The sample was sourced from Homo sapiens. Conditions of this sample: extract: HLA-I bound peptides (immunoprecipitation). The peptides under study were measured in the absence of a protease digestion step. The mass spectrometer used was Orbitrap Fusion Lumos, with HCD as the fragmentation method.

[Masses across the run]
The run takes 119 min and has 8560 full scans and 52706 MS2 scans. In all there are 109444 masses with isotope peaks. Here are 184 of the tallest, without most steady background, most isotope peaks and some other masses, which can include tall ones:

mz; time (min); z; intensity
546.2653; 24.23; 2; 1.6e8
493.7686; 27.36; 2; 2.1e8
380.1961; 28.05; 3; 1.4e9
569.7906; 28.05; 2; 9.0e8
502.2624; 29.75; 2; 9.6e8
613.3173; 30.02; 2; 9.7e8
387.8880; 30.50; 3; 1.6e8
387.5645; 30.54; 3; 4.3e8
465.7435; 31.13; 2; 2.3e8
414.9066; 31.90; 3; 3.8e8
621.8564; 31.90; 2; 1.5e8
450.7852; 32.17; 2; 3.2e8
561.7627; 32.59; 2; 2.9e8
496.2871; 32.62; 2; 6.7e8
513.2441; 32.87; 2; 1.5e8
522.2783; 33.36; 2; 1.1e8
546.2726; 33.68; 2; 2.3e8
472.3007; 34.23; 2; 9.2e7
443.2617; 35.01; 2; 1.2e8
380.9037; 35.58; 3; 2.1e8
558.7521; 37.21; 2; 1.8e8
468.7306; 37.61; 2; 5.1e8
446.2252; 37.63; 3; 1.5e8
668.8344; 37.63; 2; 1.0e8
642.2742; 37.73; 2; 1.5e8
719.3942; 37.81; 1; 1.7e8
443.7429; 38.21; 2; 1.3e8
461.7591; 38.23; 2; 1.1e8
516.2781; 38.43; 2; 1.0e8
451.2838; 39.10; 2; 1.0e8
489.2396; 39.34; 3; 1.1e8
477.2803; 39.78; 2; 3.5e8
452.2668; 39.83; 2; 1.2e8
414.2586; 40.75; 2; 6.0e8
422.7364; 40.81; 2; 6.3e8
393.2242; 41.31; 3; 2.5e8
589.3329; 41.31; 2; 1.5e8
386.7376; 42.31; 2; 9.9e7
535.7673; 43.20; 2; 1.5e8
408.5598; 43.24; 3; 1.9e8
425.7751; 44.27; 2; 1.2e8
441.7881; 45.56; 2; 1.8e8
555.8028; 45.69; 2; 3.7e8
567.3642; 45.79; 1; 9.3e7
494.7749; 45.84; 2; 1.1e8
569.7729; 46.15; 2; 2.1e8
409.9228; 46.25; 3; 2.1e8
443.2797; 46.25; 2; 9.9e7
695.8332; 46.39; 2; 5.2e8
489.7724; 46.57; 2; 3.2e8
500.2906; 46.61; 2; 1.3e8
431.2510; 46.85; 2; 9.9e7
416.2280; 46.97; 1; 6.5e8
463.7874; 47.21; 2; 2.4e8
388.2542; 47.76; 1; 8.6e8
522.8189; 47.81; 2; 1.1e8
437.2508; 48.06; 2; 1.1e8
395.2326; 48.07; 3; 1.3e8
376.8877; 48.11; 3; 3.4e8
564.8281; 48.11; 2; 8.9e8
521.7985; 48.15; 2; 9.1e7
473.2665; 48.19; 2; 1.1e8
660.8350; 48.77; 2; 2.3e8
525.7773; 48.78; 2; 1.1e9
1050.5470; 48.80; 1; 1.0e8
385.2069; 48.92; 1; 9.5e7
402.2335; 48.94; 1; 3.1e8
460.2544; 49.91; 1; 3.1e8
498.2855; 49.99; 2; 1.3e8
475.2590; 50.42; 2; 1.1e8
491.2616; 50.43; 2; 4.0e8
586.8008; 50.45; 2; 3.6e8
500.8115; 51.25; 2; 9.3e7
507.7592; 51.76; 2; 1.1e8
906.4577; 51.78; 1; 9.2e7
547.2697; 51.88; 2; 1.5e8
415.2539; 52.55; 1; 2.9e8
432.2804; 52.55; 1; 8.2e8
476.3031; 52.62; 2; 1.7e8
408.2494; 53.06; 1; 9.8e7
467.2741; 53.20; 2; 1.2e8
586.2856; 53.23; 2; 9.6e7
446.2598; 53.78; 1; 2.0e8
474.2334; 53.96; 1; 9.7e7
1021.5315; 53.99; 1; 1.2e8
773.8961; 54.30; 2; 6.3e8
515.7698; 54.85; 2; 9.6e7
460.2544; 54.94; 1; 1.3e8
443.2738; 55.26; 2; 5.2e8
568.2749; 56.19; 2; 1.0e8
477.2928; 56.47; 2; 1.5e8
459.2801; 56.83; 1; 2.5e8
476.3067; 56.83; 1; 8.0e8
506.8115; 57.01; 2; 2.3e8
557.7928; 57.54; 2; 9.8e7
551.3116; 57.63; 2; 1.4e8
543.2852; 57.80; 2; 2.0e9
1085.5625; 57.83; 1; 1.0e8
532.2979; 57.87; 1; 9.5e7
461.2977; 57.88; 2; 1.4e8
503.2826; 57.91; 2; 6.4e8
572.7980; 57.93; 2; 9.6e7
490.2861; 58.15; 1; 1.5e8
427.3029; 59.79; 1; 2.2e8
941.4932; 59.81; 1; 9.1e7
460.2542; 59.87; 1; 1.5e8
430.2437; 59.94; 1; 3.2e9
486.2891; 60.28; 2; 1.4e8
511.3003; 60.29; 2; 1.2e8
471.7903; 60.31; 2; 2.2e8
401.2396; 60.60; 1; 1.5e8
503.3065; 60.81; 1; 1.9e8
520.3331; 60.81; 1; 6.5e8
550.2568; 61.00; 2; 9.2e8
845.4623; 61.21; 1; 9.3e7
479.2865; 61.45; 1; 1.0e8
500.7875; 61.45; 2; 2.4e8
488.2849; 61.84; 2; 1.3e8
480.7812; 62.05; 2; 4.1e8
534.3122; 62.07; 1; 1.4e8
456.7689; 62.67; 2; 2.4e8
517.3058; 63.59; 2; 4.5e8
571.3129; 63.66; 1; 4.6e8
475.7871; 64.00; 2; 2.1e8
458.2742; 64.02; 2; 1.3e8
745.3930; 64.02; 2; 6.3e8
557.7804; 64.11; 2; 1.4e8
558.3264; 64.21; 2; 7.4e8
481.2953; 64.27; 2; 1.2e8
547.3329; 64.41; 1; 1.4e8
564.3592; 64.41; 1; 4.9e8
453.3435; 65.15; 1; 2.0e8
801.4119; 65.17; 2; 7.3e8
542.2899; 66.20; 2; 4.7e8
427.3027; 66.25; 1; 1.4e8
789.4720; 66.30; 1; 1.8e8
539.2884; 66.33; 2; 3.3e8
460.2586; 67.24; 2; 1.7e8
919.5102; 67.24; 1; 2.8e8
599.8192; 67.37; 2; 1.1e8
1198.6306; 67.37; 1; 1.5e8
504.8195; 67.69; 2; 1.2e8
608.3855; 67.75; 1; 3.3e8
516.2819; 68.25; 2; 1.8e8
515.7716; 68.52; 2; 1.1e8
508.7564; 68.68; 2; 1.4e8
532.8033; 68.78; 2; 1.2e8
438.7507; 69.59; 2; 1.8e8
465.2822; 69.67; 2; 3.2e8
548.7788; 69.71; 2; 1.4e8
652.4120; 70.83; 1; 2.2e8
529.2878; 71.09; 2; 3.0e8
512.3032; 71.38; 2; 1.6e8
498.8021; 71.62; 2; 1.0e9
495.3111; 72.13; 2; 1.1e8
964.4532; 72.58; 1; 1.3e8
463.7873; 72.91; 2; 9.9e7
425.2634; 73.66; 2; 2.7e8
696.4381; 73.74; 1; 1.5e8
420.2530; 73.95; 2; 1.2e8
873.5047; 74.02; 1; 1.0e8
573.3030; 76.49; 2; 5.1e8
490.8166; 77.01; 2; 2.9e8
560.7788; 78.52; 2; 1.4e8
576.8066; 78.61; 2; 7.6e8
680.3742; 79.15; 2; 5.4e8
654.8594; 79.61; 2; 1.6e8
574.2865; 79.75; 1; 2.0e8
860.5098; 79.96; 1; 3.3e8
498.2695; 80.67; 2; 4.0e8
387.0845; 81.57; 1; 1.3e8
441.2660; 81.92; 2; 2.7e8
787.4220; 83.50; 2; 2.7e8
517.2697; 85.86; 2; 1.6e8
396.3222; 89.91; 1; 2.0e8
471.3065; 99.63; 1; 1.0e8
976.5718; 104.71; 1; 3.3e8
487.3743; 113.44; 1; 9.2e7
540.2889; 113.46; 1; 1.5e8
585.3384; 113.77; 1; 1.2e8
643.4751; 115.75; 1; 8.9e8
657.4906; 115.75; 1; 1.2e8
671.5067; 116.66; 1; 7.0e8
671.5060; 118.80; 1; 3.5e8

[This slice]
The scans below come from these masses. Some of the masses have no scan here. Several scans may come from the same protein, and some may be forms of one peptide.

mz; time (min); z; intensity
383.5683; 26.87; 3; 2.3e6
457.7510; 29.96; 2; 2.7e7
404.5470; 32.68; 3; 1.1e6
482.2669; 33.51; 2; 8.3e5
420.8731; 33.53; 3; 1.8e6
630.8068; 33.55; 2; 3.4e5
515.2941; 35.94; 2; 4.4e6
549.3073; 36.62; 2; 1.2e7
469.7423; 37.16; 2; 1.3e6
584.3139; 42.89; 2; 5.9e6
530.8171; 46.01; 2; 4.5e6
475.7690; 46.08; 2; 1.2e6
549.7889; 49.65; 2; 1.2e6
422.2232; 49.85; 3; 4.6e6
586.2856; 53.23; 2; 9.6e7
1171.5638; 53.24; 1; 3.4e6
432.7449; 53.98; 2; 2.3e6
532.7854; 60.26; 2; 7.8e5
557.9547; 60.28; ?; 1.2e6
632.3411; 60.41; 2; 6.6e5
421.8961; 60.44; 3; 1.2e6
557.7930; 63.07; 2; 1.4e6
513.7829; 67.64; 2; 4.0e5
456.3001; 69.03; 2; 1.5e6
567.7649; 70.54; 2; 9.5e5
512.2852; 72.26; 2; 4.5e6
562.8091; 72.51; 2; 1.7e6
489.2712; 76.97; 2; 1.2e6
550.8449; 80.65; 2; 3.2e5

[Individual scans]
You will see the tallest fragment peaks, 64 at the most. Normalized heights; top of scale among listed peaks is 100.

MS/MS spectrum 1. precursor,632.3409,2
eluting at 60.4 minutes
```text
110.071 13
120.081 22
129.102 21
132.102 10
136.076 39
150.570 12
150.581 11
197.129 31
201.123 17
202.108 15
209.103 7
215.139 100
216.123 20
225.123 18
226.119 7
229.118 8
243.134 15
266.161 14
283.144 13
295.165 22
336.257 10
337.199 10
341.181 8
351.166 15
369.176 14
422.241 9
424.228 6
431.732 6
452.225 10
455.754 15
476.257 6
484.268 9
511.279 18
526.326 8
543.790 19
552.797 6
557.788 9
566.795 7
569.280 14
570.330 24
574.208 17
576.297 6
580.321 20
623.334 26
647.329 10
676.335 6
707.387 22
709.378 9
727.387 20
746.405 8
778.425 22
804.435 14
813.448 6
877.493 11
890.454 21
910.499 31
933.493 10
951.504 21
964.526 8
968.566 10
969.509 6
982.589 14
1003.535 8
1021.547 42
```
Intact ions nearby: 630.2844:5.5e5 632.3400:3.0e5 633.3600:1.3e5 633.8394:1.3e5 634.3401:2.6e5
Ranked matches:
1) EIGSVAHKFYL | 0.99
Protein: Protein wntless homolog (WLS, Q5T9L3)
Fragment matches: imm H (110.071) | imm F (120.081) | y1 (132.102) | imm Y (136.076) | internal AH (209.103) | a2 (215.139) | b2-H2O (225.123) | b2 (243.134) | internal HK (266.161) | y2 (295.165) | internal AHK (337.199) | b4-H2O (369.176) | b9-H2O++ (476.257) | internal AHKF (484.268) | y9++ (511.279) | b10-H2O++ (557.788) | b10++ (566.795) | y4 (570.330) | internal HKFY (576.297) | parent-H2O++ (623.334) | b7-H2O (676.335) | y5 (707.387) | y6 (778.425) | b8-H2O (804.435) | y7 (877.493) | b9-H2O (951.504) | y8 (964.526) | b9 (969.509) | y9-H2O (1003.535) | y9 (1021.547)

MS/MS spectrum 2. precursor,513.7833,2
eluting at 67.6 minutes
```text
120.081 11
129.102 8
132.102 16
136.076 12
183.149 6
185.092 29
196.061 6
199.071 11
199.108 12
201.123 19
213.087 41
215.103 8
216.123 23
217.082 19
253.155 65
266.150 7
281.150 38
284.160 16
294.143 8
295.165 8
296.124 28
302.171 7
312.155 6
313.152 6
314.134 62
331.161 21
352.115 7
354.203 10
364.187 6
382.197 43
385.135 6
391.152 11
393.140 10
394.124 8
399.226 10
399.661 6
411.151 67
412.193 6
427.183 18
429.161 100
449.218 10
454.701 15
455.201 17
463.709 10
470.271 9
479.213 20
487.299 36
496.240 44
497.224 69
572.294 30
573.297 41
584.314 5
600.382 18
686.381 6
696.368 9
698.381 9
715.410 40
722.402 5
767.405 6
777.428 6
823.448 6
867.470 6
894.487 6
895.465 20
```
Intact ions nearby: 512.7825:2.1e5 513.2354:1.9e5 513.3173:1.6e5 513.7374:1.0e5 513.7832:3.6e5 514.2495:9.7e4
Ranked matches:
1) (pyro)-QTVDIRAQL | 0.99
Protein: ATP-dependent RNA helicase DHX58 (DHX58, Q96C10)
Fragment matches: y1 (132.102) | a2 (185.092) | b2-NH3 (196.061) | b2 (213.087) | a3 (284.160) | b3-H2O (294.143) | b3 (312.155) | y7-NH3++ (399.226) | b4 (427.183) | y4-NH3 (470.271) | y4 (487.299) | y5 (600.382) | b6 (696.368) | y6-NH3 (698.381) | y6 (715.410) | b7 (767.405) | a8 (867.470) | b8 (895.465)

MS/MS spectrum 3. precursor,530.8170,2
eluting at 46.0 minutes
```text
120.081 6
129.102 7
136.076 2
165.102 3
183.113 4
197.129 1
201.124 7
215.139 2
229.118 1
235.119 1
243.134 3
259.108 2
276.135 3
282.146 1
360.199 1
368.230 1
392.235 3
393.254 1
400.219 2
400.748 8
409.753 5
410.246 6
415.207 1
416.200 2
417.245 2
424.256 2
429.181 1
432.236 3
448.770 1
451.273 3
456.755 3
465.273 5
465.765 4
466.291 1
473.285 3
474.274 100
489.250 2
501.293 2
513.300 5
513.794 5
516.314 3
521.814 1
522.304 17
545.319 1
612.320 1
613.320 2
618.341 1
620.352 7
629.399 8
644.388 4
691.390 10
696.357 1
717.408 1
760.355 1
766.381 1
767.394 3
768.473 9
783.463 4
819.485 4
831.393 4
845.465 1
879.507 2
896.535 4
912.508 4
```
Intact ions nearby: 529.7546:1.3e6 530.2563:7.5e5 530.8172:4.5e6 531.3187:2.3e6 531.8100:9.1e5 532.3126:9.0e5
Ranked matches:
1) FQRLVREI | 0.99
Protein: Histone H3.3 (H3-3A, P84243) (or a close relative)
Fragment matches: imm F (120.081) | y2-H2O (243.134) | b2-NH3 (259.108) | b2 (276.135) | b6-NH3++ (392.235) | y6++ (393.254) | y3-NH3 (400.219) | b6++ (400.748) | b3-NH3 (415.207) | y3 (417.245) | b3 (432.236) | y7-NH3++ (448.770) | b7-NH3++ (456.755) | b7++ (465.273) | y4 (516.314) | parent-H2O++ (521.814) | parent-NH3++ (522.304) | b4 (545.319) | y5 (629.399) | b5 (644.388) | y6-NH3 (768.473) | b6-NH3 (783.463) | y7-NH3 (896.535) | b7-NH3 (912.508)

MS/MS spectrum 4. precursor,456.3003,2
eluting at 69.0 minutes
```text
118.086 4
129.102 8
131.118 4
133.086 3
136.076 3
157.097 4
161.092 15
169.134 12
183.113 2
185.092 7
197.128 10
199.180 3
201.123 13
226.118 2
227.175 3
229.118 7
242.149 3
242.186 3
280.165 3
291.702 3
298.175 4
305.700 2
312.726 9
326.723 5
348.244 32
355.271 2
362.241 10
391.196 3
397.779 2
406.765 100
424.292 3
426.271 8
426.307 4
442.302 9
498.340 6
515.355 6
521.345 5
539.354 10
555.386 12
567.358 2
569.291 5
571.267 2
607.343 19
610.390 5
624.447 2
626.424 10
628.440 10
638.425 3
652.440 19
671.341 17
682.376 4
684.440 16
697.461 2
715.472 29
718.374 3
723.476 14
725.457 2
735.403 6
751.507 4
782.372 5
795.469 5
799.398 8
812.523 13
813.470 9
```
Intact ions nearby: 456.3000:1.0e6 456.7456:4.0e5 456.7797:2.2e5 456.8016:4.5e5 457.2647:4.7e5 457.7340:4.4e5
Ranked matches:
1) VPSLKLLAA | 0.99
Protein: Nuclear receptor-binding protein (NRBP1, Q9UHY1)
Fragment matches: y2 (161.092) | a2 (169.134) | b2 (197.128) | internal PSL-H2O (280.165) | internal PSL (298.175) | internal LKL (355.271) | y8++ (406.765) | internal PSLK (426.271) | internal KLLA (426.307) | internal SLKL (442.302) | y5 (515.355) | internal PSLKL (539.354) | y6 (628.440) | b6 (638.425) | internal PSLKLL (652.440) | y7-H2O (697.461) | y7 (715.472) | b7 (751.507) | y8 (812.523)

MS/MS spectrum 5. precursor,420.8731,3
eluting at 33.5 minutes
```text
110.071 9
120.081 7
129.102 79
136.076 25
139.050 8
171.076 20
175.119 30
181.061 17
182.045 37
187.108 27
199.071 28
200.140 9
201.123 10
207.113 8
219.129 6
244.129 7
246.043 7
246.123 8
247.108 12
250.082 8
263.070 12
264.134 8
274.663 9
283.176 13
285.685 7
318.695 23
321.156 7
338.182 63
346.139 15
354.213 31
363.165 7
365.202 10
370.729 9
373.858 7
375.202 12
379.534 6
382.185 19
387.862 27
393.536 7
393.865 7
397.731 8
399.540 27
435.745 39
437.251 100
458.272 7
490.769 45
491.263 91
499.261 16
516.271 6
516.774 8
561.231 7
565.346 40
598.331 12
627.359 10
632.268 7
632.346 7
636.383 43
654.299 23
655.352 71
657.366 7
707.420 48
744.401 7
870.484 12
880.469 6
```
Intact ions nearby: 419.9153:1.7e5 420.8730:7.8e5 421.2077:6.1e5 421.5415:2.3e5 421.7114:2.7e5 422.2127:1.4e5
Ranked matches:
1) DM(ox)QYAAKVYR | 0.99
Protein: DnaJ homolog subfamily B member 14 (DNAJB14, Q8TBM8)
Fragment matches: imm Y (136.076) | y1 (175.119) | b2-CH4SO (199.071) | internal AK (200.140) | y3++ (219.129) | b2 (263.070) | y4-NH3++ (274.663) | y4++ (283.176) | y5++ (318.695) | y2-NH3 (321.156) | y2 (338.182) | y6++ (354.213) | internal QYA (363.165) | parent-CH4SO+++ (399.540) | y7++ (435.745) | y3 (437.251) | y8-NH3++ (491.263) | b5-CH4SO (561.231) | y4 (565.346) | b6-CH4SO (632.268) | y5 (636.383) | y6 (707.420) | y7 (870.484)

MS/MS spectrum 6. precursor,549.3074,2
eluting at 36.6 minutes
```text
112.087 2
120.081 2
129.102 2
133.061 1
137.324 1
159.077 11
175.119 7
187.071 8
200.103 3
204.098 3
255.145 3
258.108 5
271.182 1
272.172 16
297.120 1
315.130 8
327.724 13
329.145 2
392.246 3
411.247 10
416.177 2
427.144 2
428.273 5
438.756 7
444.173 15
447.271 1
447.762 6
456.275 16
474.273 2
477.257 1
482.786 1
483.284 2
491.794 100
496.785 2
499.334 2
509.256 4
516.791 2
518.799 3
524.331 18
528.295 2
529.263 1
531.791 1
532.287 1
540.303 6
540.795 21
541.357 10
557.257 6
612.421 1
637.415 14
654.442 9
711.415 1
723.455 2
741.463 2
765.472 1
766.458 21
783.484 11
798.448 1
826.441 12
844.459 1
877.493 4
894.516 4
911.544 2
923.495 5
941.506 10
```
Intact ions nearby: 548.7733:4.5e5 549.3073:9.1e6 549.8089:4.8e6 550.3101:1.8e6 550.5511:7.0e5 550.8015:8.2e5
Ranked matches:
1) DAQEIIRPR | 0.99
Protein: Mesoderm induction early response protein 1 (MIER1, Q8N108)
Fragment matches: imm R-NH3 (112.087) | a2 (159.077) | y1 (175.119) | b2 (187.071) | internal AQ (200.103) | y2-NH3 (255.145) | internal QE (258.108) | y4++ (271.182) | y2 (272.172) | b3-H2O (297.120) | b3 (315.130) | y5++ (327.724) | internal AQE (329.145) | y6++ (392.246) | y3-NH3 (411.247) | a4 (416.177) | b4-NH3 (427.144) | y3 (428.273) | b4 (444.173) | y7-H2O++ (447.271) | y7-NH3++ (447.762) | y7++ (456.275) | y8-H2O++ (482.786) | y8-NH3++ (483.284) | y8++ (491.794) | y4-NH3 (524.331) | a5 (529.263) | parent-H2O++ (540.303) | parent-NH3++ (540.795) | y4 (541.357) | b5 (557.257) | y5-NH3 (637.415) | y5 (654.442) | y6-H2O (765.472) | y6-NH3 (766.458) | y6 (783.484) | a7 (798.448) | b7 (826.441) | y7-NH3 (894.516) | y7 (911.544) | b8 (923.495)

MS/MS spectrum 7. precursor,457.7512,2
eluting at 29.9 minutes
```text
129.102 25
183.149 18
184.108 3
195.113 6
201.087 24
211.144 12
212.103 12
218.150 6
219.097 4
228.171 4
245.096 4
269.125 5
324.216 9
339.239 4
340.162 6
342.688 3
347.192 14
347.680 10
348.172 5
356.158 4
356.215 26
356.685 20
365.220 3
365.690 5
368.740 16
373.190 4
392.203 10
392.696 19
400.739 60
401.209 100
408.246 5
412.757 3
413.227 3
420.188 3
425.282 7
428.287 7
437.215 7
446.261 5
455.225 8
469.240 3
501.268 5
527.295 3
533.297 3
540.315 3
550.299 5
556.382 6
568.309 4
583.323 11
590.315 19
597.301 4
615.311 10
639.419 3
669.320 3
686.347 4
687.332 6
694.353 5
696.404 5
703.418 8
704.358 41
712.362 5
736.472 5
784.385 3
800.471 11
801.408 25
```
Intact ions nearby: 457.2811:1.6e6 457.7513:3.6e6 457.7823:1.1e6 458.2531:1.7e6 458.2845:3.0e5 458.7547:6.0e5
Ranked matches:
1) LPNGSVKEA | 0.99
Protein: Na(+)/H(+) exchange regulatory cofactor NHE-RF3 (PDZK1, Q5T2W1) (or a close relative)
Fragment matches: a2 (183.149) | internal PN-CO (184.108) | y2-H2O (201.087) | b2 (211.144) | internal PN (212.103) | y2 (219.097) | internal VK (228.171) | internal PNG (269.125) | y3 (347.192) | internal PNGS (356.158) | y8-H2O++ (392.203) | y8-NH3++ (392.696) | y8++ (401.209) | b8++ (413.227) | y4 (446.261) | internal PNGSV (455.225) | b5 (469.240) | y5 (533.297) | a6 (540.315) | b6-H2O (550.299) | b6 (568.309) | internal PNGSVK (583.323) | y6 (590.315) | y7-H2O (686.347) | y7-NH3 (687.332) | b7 (696.404) | y7 (704.358) | y8-NH3 (784.385) | y8 (801.408)

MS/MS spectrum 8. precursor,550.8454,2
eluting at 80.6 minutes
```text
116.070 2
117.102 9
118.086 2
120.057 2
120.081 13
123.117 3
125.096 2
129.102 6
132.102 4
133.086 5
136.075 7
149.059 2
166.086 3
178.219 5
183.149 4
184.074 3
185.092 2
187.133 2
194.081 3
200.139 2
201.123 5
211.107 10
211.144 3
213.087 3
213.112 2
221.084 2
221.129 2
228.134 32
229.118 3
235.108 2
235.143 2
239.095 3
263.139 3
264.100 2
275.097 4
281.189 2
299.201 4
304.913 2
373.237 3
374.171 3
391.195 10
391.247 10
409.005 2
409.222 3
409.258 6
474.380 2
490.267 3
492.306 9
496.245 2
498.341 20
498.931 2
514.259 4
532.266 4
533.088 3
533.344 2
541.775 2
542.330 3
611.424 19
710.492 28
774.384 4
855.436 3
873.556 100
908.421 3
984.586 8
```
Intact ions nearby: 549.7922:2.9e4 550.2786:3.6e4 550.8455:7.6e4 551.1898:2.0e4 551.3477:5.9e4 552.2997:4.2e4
Ranked matches:
1) VQYVLPRLL | 0.99
Protein: Son of sevenless homolog 1 (SOS1, Q07889)
Fragment matches: y1 (132.102) | imm Y (136.075) | internal LP-CO (183.149) | a2 (200.139) | b2-NH3 (211.107) | internal LP (211.144) | b2 (228.134) | internal YV-CO (235.143) | internal YV (263.139) | b3-NH3 (374.171) | b3 (391.195) | b4 (490.267) | y4 (498.341) | parent-NH3++ (542.330) | y5 (611.424) | y6 (710.492) | y7 (873.556) | y8-NH3 (984.586)

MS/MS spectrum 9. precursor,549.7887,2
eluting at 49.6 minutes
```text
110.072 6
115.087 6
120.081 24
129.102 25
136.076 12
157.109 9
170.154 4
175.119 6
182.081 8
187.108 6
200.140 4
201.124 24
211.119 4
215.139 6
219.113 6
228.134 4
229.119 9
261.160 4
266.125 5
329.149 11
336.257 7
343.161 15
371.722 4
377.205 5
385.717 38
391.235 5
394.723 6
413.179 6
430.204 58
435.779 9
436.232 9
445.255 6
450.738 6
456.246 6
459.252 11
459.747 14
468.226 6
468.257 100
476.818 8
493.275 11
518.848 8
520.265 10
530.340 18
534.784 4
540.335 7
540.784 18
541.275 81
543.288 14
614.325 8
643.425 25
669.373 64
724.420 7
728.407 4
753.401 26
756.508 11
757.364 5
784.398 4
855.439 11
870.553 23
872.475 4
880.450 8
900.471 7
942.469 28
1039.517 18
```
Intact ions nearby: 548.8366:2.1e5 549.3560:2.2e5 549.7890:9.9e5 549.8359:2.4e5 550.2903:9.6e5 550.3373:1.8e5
Ranked matches:
1) RSADLARFY | 0.99
Protein: Ribosomal protein S6 kinase delta-1 (RPS6KC1, Q96S38)
Fragment matches: imm F (120.081) | imm Y (136.076) | y1 (182.081) | internal DL-CO (201.124) | internal DL (229.119) | y2 (329.149) | b7-NH3++ (377.205) | b7++ (385.717) | b4-NH3 (413.179) | b4 (430.204) | b8-NH3++ (450.738) | b8++ (459.252) | y3-NH3 (468.226) | parent-H2O++ (540.784) | parent-NH3++ (541.275) | b5 (543.288) | b6 (614.325) | y5 (669.373) | b7-NH3 (753.401) | y6 (784.398) | y7 (855.439) | b8-NH3 (900.471) | y8 (942.469)

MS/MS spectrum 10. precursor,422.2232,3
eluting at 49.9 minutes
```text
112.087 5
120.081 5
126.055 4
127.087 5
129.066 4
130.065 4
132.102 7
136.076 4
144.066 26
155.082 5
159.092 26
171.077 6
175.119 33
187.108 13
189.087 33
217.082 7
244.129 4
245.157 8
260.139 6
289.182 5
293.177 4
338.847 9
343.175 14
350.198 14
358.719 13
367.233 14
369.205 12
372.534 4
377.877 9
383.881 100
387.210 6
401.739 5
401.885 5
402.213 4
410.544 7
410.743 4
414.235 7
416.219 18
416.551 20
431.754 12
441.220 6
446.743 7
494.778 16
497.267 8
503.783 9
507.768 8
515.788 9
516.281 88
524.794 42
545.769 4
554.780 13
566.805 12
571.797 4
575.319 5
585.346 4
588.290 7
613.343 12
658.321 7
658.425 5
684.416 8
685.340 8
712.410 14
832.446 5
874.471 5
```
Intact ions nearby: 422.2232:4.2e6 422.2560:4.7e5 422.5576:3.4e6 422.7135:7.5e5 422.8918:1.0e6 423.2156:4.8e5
Ranked matches:
1) DTWERFVRR | 0.99
Protein: Long-chain fatty acid transport protein 3 (SLC27A3, Q5K4L6)
Fragment matches: imm R-NH3 (112.087) | imm F (120.081) | imm W (159.092) | y1 (175.119) | a2 (189.087) | b2 (217.082) | y4++ (289.182) | y7+++ (350.198) | y5-NH3++ (358.719) | y5++ (367.233) | y8+++ (383.881) | parent-H2O+++ (416.219) | parent-NH3+++ (416.551) | y6++ (431.754) | y7-H2O++ (515.788) | y7-NH3++ (516.281) | y7++ (524.794) | y8-NH3++ (566.805) | y8++ (575.319)

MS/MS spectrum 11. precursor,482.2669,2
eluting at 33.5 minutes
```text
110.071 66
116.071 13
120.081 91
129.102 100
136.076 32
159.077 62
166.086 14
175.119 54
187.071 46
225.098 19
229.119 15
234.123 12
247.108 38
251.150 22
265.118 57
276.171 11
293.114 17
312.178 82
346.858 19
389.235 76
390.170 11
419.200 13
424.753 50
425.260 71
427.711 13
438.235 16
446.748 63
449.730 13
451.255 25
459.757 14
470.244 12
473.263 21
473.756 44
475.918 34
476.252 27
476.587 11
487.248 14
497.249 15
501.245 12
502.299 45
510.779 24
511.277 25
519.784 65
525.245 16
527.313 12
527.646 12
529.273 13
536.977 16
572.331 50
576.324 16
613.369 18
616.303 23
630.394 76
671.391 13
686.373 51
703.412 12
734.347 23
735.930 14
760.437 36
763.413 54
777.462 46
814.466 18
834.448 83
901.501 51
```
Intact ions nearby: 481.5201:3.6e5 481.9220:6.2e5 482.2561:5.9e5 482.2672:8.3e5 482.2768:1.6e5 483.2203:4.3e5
Ranked matches:
1) DAFKKIGNA | 0.99
Protein: DnaJ homolog subfamily B member 14 (DNAJB14, Q8TBM8)
Fragment matches: imm F (120.081) | a2 (159.077) | b2 (187.071) | y7++ (389.235) | y8++ (424.753) | parent-H2O++ (473.263) | parent-NH3++ (473.756) | y5 (502.299) | y6-NH3 (613.369) | y6 (630.394) | b6 (703.412) | b7 (760.437) | y7 (777.462)
Likely co-fragmented peptide: EYIHSKNFIHR, 3+, precursor 481.92. Ions: y1 (175.119) | b2 (293.114) | y2 (312.178) | y3 (425.260) | y4 (572.331) | y5 (686.373) | y6 (814.466) | y7 (901.501)

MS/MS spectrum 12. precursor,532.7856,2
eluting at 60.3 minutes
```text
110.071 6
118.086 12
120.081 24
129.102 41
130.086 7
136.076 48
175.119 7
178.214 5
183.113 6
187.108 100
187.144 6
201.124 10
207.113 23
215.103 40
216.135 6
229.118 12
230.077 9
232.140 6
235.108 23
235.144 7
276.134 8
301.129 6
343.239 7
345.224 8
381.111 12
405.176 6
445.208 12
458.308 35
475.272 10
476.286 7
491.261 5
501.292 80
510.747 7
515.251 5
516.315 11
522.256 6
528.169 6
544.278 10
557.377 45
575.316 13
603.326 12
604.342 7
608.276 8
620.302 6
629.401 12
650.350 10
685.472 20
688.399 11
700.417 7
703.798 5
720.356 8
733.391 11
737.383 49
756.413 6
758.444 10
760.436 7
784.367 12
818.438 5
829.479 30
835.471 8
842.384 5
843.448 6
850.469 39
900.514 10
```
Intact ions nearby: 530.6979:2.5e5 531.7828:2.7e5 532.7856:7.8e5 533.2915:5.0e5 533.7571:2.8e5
Ranked matches:
1) DVISKFQEV | 0.99
Protein: Beta-galactosidase-1-like protein (GLB1L, Q6UWU2)
Fragment matches: y1 (118.086) | imm F (120.081) | a2 (187.108) | b2 (215.103) | y2-H2O (229.118) | internal FQE (405.176) | y8++ (475.272) | internal ISKF (476.286) | internal SKFQ (491.261) | y4 (522.256) | y5 (650.350) | y6-NH3 (720.356) | y6 (737.383) | b7 (818.438) | y7 (850.469)
Likely co-fragmented peptide: YAAELIERV, 2+, precursor 532.29. Ions: b2 (235.108) | y4 (516.315) | y5 (629.401) | y6 (758.444) | y7 (829.479) | y8 (900.514)

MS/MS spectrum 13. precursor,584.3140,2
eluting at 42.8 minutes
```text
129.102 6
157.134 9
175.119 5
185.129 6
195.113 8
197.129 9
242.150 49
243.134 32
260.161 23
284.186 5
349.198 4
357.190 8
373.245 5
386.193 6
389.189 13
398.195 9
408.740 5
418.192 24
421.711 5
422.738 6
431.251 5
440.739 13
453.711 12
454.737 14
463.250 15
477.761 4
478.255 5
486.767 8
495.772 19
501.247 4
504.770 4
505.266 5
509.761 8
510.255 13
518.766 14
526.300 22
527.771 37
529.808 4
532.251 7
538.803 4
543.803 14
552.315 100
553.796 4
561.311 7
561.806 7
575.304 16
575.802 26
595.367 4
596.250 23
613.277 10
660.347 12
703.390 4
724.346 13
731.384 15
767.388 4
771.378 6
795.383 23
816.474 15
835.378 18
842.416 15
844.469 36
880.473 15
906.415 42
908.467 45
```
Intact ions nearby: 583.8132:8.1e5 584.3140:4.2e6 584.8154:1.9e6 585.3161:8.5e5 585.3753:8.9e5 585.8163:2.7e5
Ranked matches:
1) RM(ox)YEKALQI | 0.99
Protein: Tetratricopeptide repeat protein 19, mitochondrial (TTC19, Q6DKK2)
Fragment matches: y2-H2O (242.150) | y2-NH3 (243.134) | y2 (260.161) | y3 (373.245) | b6-H2O++ (389.189) | b6++ (398.195) | b7++ (454.737) | b8-H2O++ (509.761) | b8-NH3++ (510.255) | b8++ (518.766) | b4-CH4SO (532.251) | parent-CH4SO++ (552.315) | parent-H2O++ (575.304) | parent-NH3++ (575.802) | b4 (596.250) | b5-CH4SO (660.347) | b5 (724.346) | b6-CH4SO (731.384) | a6 (767.388) | b6 (795.383) | b7-CH4SO (844.469) | a7 (880.473) | b7 (908.467)

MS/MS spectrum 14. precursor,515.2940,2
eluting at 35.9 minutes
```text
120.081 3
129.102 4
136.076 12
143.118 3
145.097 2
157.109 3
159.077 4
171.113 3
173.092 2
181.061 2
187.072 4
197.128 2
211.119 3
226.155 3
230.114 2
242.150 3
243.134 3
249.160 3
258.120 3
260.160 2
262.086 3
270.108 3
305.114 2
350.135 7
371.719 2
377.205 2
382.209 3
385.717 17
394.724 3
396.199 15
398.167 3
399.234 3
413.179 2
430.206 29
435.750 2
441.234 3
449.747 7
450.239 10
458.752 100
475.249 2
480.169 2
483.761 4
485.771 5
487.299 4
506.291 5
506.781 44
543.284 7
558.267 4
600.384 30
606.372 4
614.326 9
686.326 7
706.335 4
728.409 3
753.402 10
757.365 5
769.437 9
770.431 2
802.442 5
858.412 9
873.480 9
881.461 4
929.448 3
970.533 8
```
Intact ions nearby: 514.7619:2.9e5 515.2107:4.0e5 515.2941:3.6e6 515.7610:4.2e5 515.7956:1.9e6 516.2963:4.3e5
Ranked matches:
1) RASDLARQI | 0.99
Protein: Tetratricopeptide repeat protein 19, mitochondrial (TTC19, Q6DKK2)
Fragment matches: internal AS (159.077) | b2-NH3 (211.119) | y2-H2O (242.150) | y2-NH3 (243.134) | y2 (260.160) | b7-NH3++ (377.205) | b7++ (385.717) | y3-NH3 (399.234) | b4-NH3 (413.179) | b4 (430.206) | b8-NH3++ (441.234) | b8++ (449.747) | y4 (487.299) | parent-H2O++ (506.291) | parent-NH3++ (506.781) | b5 (543.284) | y5 (600.384) | b6 (614.326) | b7-NH3 (753.402) | b7 (770.431) | y7 (802.442) | y8 (873.480) | b8-NH3 (881.461)
Likely co-fragmented peptide: VATAQGRYY, 2+, precursor 514.76. Ions: b2 (171.113) | y4 (558.267) | y5 (686.326) | y6 (757.365) | y7 (858.412) | y8 (929.448)

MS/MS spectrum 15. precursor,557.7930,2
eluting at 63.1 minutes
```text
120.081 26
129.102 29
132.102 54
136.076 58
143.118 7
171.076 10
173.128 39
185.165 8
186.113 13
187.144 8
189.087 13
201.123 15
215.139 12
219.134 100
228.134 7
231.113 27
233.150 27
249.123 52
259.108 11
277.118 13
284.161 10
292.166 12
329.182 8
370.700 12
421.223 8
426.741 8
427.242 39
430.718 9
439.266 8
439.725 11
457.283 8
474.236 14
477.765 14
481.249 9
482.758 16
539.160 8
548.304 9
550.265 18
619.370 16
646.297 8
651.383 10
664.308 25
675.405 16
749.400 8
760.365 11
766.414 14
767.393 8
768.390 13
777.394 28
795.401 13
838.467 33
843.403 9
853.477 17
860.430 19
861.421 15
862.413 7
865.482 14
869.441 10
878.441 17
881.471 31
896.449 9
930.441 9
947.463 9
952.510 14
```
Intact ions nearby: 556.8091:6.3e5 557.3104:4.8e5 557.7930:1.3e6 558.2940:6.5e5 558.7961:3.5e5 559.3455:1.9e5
Ranked matches:
1) EFYKNLTSI | 0.99
Protein: Ubiquitin-protein ligase E3B (UBE3B, Q7Z3V4)
Fragment matches: imm F (120.081) | y1 (132.102) | imm Y (136.076) | internal TS-H2O (171.076) | internal LT-CO (187.144) | internal TS (189.087) | y2-H2O (201.123) | internal LT (215.139) | y2 (219.134) | internal NL (228.134) | a2 (249.123) | b2-H2O (259.108) | b2 (277.118) | internal YK (292.166) | internal NLT (329.182) | b7-H2O++ (439.725) | b4-H2O (550.265) | b5-H2O (664.308) | y6 (675.405) | b6-H2O (777.394) | b6 (795.401) | y7 (838.467) | b7-H2O (878.441) | b7 (896.449)

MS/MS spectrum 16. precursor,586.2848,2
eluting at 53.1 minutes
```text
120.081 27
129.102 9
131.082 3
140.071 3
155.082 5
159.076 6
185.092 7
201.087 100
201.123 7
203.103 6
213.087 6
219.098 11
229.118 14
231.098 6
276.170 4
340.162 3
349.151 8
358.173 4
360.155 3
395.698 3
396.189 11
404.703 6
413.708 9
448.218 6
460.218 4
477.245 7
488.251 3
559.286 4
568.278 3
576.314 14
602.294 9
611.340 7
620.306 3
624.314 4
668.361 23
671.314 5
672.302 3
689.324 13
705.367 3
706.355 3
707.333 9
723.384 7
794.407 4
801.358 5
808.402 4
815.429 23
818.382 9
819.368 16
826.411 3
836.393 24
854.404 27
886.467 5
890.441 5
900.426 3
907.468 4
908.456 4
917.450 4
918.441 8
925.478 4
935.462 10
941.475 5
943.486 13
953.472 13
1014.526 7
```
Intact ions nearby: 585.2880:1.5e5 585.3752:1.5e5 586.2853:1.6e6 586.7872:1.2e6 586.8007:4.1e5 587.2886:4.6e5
Ranked matches:
1) ETFKNSFVEA | 0.98
Protein: All-trans-retinol 13,14-reductase (RETSAT, Q6NUM9)
Fragment matches: imm F (120.081) | y2-H2O (201.087) | internal VE-CO (201.123) | a2 (203.103) | b2-H2O (213.087) | y2 (219.098) | internal VE (229.118) | b2 (231.098) | internal FK (276.170) | internal NSF (349.151) | b3-H2O (360.155) | internal NSFV (448.218) | b8++ (477.245) | b4-H2O (488.251) | b5-H2O (602.294) | b5 (620.306) | b6-H2O (689.324) | b6 (707.333) | y7 (794.407) | a7 (826.411) | b7-H2O (836.393) | b7 (854.404) | a8 (925.478) | b8-H2O (935.462) | y8 (941.475) | b8 (953.472)

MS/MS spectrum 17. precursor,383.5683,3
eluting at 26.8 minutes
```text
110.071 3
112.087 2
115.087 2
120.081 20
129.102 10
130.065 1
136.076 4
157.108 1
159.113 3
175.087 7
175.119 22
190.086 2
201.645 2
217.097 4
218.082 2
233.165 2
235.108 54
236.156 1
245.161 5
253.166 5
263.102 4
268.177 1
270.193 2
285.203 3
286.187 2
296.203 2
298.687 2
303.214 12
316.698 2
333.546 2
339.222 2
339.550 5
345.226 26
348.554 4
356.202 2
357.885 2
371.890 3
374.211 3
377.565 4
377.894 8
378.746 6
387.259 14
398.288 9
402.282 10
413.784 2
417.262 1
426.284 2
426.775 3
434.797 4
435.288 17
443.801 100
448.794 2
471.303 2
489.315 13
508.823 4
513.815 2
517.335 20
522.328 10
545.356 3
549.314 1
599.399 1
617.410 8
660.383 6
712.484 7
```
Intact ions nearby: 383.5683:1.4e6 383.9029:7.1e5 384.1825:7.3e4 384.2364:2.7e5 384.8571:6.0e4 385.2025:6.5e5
Ranked matches:
1) DIFRKSVRK | 0.70
2) DFIRKSVRK | 0.30
Protein: Long-chain specific acyl-CoA dehydrogenase, mitochondrial (ACADL, P28330), if the peptide is right
Fragment matches (best match): imm R-NH3 (112.087) | imm F (120.081) | y1-H2O (129.102) | y3++ (201.645) | y4-H2O++ (236.156) | y4++ (245.161) | y2-H2O (285.203) | y2-NH3 (286.187) | y2 (303.214) | y8+++ (345.226) | b6++ (374.211) | parent-H2O+++ (377.565) | parent-NH3+++ (377.894) | y6-NH3++ (378.746) | y6++ (387.259) | y3 (402.282) | internal IFR (417.262) | y4-H2O (471.303) | y4 (489.315) | y8-NH3++ (508.823) | y8++ (517.335) | internal IFRK (545.356) | y5-H2O (599.399) | y5 (617.410) | b5 (660.383)

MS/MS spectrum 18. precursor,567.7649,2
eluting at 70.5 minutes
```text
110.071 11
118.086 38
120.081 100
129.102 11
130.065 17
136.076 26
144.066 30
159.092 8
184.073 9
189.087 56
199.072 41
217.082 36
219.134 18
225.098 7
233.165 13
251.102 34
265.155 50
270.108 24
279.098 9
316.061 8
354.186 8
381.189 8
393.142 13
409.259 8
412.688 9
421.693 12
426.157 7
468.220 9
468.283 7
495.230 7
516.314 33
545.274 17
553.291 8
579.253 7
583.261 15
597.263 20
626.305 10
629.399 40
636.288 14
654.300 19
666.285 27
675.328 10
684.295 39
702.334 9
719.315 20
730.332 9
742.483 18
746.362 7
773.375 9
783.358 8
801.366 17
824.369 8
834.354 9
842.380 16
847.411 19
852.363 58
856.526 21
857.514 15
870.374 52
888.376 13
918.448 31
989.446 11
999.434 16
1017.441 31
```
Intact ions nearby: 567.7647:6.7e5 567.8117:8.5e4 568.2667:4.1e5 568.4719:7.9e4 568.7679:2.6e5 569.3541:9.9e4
Ranked matches:
1) DTATAHSWFV | 0.99
Protein: Beta-2-syntrophin (SNTB2, Q13425)
Fragment matches: imm H (110.071) | y1 (118.086) | imm F (120.081) | imm W (159.092) | a2 (189.087) | b2-H2O (199.072) | b2 (217.082) | internal HS (225.098) | y2 (265.155) | b3-H2O (270.108) | internal ATAH (381.189) | b6-H2O (579.253) | b6 (597.263) | b7-H2O (666.285) | y5 (675.328) | b7 (684.295) | y6 (746.362) | a8 (842.380) | y7 (847.411) | b8-H2O (852.363) | b8 (870.374) | y8 (918.448) | a9 (989.446) | b9-H2O (999.434) | b9 (1017.441)

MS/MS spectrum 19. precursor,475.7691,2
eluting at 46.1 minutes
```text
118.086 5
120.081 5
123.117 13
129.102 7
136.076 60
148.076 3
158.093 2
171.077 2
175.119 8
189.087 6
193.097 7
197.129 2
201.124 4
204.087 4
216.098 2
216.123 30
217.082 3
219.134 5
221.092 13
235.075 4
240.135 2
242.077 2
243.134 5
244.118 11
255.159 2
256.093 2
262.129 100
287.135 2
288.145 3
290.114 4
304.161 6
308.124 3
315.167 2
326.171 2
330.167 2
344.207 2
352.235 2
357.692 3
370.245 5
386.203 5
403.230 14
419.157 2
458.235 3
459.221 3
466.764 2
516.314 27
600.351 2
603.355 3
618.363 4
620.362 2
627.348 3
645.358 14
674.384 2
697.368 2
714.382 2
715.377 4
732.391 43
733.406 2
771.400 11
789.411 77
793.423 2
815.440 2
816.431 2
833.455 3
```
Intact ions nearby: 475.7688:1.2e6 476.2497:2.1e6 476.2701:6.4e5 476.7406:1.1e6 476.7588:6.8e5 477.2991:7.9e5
Ranked matches:
1) KQIFTNTV | 0.80
2) none of these | 0.20
Protein: A-kinase anchor protein 11 (AKAP11, Q9UKA4), if the peptide is right
Fragment matches: y1 (118.086) | imm F (120.081) | y2-H2O (201.124) | y2 (219.134) | b2-NH3 (240.135) | y3-H2O (315.167) | b3-H2O (352.235) | b3 (370.245) | parent-H2O++ (466.764) | b5-H2O (600.351) | b5 (618.363) | b6-NH3 (715.377) | b7-H2O (815.440) | b7-NH3 (816.431) | b7 (833.455)

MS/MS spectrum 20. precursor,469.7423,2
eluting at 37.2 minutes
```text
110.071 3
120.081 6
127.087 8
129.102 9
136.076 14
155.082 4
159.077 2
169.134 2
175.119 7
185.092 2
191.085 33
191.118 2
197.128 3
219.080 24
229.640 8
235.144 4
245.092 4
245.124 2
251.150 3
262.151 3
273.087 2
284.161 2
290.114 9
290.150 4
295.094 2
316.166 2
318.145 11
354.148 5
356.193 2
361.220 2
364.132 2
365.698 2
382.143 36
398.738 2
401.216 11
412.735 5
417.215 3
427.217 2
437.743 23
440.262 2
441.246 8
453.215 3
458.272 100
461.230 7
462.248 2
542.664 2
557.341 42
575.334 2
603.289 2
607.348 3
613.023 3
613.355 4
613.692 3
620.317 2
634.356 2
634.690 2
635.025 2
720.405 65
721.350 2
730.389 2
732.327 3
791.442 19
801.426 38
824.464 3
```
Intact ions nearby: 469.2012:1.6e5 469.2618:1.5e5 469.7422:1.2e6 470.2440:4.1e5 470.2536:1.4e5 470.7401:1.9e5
Ranked matches:
1) M(ox)AYVPVSR | 0.99
Protein: Ribose-5-phosphate isomerase (RPIA, P49247)
Fragment matches: imm Y (136.076) | b2-CH4SO (155.082) | internal VP-CO (169.134) | y1 (175.119) | a2 (191.085) | internal VP (197.128) | b2 (219.080) | y4++ (229.640) | y2-NH3 (245.124) | y2 (262.151) | internal PVS (284.161) | b3-CH4SO (318.145) | a3 (354.148) | y3 (361.220) | b3-H2O (364.132) | b3 (382.143) | b4-CH4SO (417.215) | parent-CH4SO++ (437.743) | y4-H2O (440.262) | y4-NH3 (441.246) | y4 (458.272) | parent-NH3++ (461.230) | y5 (557.341) | y6 (720.405) | y7 (791.442)

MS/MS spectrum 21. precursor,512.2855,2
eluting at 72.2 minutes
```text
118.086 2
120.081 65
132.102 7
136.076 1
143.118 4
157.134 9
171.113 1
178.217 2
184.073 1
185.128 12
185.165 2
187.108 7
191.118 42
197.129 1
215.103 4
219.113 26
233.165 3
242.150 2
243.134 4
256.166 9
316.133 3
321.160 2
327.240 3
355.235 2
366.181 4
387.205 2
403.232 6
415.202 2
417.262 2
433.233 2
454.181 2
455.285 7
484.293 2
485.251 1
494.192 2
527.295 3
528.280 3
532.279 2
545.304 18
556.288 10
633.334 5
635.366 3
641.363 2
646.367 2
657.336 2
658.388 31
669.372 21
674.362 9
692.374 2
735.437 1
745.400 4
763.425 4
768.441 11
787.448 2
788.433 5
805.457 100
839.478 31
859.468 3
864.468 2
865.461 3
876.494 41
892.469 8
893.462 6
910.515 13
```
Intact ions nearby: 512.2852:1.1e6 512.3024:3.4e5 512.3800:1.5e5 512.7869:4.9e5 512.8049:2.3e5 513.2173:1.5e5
Ranked matches:
1) FAFLRQEL | 0.99
Protein: [Pyruvate dehydrogenase (acetyl-transferring)] kinase isozyme 4, mitochondrial (PDK4, Q16654)
Fragment matches: imm F (120.081) | y1 (132.102) | a2 (191.118) | b2 (219.113) | y2-H2O (243.134) | b3 (366.181) | y6++ (403.232) | internal FLR (417.262) | y4-H2O (527.295) | y4-NH3 (528.280) | y4 (545.304) | b5 (635.366) | y5-NH3 (641.363) | y5 (658.388) | b6 (763.425) | y6-H2O (787.448) | y6-NH3 (788.433) | y6 (805.457) | y7-NH3 (859.468) | a7 (864.468) | y7 (876.494) | b7 (892.469)

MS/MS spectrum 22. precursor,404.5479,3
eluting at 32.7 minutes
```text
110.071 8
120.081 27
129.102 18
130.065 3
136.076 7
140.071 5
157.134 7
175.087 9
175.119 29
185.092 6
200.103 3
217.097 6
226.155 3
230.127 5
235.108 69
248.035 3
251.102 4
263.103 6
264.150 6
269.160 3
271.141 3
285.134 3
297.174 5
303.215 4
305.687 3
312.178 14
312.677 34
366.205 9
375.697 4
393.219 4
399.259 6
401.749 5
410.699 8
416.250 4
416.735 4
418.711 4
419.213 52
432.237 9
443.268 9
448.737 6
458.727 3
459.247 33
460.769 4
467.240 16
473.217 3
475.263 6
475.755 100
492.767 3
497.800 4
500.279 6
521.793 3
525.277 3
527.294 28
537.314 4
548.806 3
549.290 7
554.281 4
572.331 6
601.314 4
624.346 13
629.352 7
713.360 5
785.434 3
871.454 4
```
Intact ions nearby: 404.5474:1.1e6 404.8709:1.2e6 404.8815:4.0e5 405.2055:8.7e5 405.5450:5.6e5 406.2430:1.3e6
Ranked matches:
1) DPKNQGLFHR | 0.99
Protein: Death-inducer obliterator 1 (DIDO1, Q9BTC0)
Fragment matches: imm H (110.071) | imm F (120.081) | y1 (175.119) | a2 (185.092) | y3++ (230.127) | y2 (312.178) | y9+++ (366.205) | y3 (459.247) | y8++ (500.279) | internal PKNQG (525.277) | y9++ (548.806) | y4 (572.331) | y5 (629.352) | y7 (871.454)

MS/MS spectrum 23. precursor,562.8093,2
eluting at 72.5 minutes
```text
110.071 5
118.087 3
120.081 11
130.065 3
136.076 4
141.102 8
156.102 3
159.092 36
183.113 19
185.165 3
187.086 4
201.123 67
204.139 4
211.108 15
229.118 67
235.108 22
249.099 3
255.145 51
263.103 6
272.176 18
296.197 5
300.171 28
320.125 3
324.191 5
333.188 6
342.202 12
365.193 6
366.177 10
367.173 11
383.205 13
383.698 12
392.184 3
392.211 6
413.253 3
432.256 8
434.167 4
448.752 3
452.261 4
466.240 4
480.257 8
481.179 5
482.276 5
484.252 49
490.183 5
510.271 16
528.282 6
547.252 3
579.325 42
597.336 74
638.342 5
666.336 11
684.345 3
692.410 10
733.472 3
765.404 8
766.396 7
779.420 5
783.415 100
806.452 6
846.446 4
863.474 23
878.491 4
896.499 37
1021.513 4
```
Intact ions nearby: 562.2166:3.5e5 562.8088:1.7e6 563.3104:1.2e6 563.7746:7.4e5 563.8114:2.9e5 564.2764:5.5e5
Ranked matches:
1) EVIWLTQHV | 0.99
Protein: Dynactin subunit 4 (DCTN4, Q9UJW0)
Fragment matches: imm H (110.071) | y1 (118.087) | imm W (159.092) | a2 (201.123) | b2-H2O (211.108) | b2 (229.118) | y2 (255.145) | internal IW-CO (272.176) | internal IW (300.171) | b3-H2O (324.191) | b3 (342.202) | y3-H2O (365.193) | y3-NH3 (366.177) | internal TQH (367.173) | y3 (383.205) | y6-NH3++ (383.698) | y6++ (392.211) | internal IWL (413.253) | y7++ (448.752) | y4-H2O (466.240) | internal LTQH (480.257) | y4 (484.252) | b4-H2O (510.271) | b4 (528.282) | y5-H2O (579.325) | y5 (597.336) | y6-H2O (765.404) | y6-NH3 (766.396) | y6 (783.415) | y7-H2O (878.491) | y7 (896.499)

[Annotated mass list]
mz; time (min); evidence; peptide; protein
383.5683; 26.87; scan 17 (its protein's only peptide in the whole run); DIFRKSVRK (uncertain); ACADL, if the peptide is right (rests on one peptide)
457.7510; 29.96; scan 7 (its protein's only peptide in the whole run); LPNGSVKEA; PDZK1 (or a close relative) (rests on one peptide)
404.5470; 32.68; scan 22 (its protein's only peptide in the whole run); DPKNQGLFHR; DIDO1 (rests on one peptide)
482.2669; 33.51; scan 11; DAFKKIGNA; DNAJB14
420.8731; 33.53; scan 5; DM(ox)QYAAKVYR; DNAJB14
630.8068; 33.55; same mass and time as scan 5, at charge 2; DM(ox)QYAAKVYR; DNAJB14
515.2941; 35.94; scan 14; RASDLARQI; TTC19
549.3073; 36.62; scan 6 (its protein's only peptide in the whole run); DAQEIIRPR; MIER1 (rests on one peptide)
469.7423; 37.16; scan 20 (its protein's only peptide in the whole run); M(ox)AYVPVSR; RPIA (rests on one peptide)
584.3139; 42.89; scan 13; RM(ox)YEKALQI; TTC19
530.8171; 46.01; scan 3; FQRLVREI; H3-3A (or a close relative)
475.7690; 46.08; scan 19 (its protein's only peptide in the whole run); KQIFTNTV (uncertain); AKAP11, if the peptide is right (rests on one peptide)
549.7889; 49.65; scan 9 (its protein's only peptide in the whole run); RSADLARFY; RPS6KC1 (rests on one peptide)
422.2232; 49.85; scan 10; DTWERFVRR; SLC27A3
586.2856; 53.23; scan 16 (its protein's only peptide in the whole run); ETFKNSFVEA; RETSAT (rests on one peptide)
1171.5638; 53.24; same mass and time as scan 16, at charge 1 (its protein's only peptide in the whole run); ETFKNSFVEA; RETSAT (rests on one peptide)
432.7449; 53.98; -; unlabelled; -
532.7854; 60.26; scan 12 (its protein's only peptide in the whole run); DVISKFQEV; GLB1L (rests on one peptide)
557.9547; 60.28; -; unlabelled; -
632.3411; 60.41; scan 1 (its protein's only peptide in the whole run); EIGSVAHKFYL; WLS (rests on one peptide)
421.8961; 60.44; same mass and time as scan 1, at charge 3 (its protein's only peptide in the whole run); EIGSVAHKFYL; WLS (rests on one peptide)
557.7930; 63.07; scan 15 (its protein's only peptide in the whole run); EFYKNLTSI; UBE3B (rests on one peptide)
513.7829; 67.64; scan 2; (pyro)-QTVDIRAQL; DHX58
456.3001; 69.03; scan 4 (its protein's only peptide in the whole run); VPSLKLLAA; NRBP1 (rests on one peptide)
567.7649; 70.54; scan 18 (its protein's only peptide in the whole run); DTATAHSWFV; SNTB2 (rests on one peptide)
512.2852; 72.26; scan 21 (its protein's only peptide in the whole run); FAFLRQEL; PDK4 (rests on one peptide)
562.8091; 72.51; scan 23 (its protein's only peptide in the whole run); EVIWLTQHV; DCTN4 (rests on one peptide)
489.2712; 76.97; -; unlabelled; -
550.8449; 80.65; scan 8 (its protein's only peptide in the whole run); VQYVLPRLL; SOS1 (rests on one peptide)

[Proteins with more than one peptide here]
- Scans 5 and 11: 2 peptides of DnaJ homolog subfamily B member 14 (DNAJB14, Q8TBM8). These scans cover residues 147-155 and 341-350 of its 379 residues.
- Scans 13 and 14: 2 peptides of Tetratricopeptide repeat protein 19, mitochondrial (TTC19, Q6DKK2). These scans cover residues 258-266 and 304-312 of its 380 residues.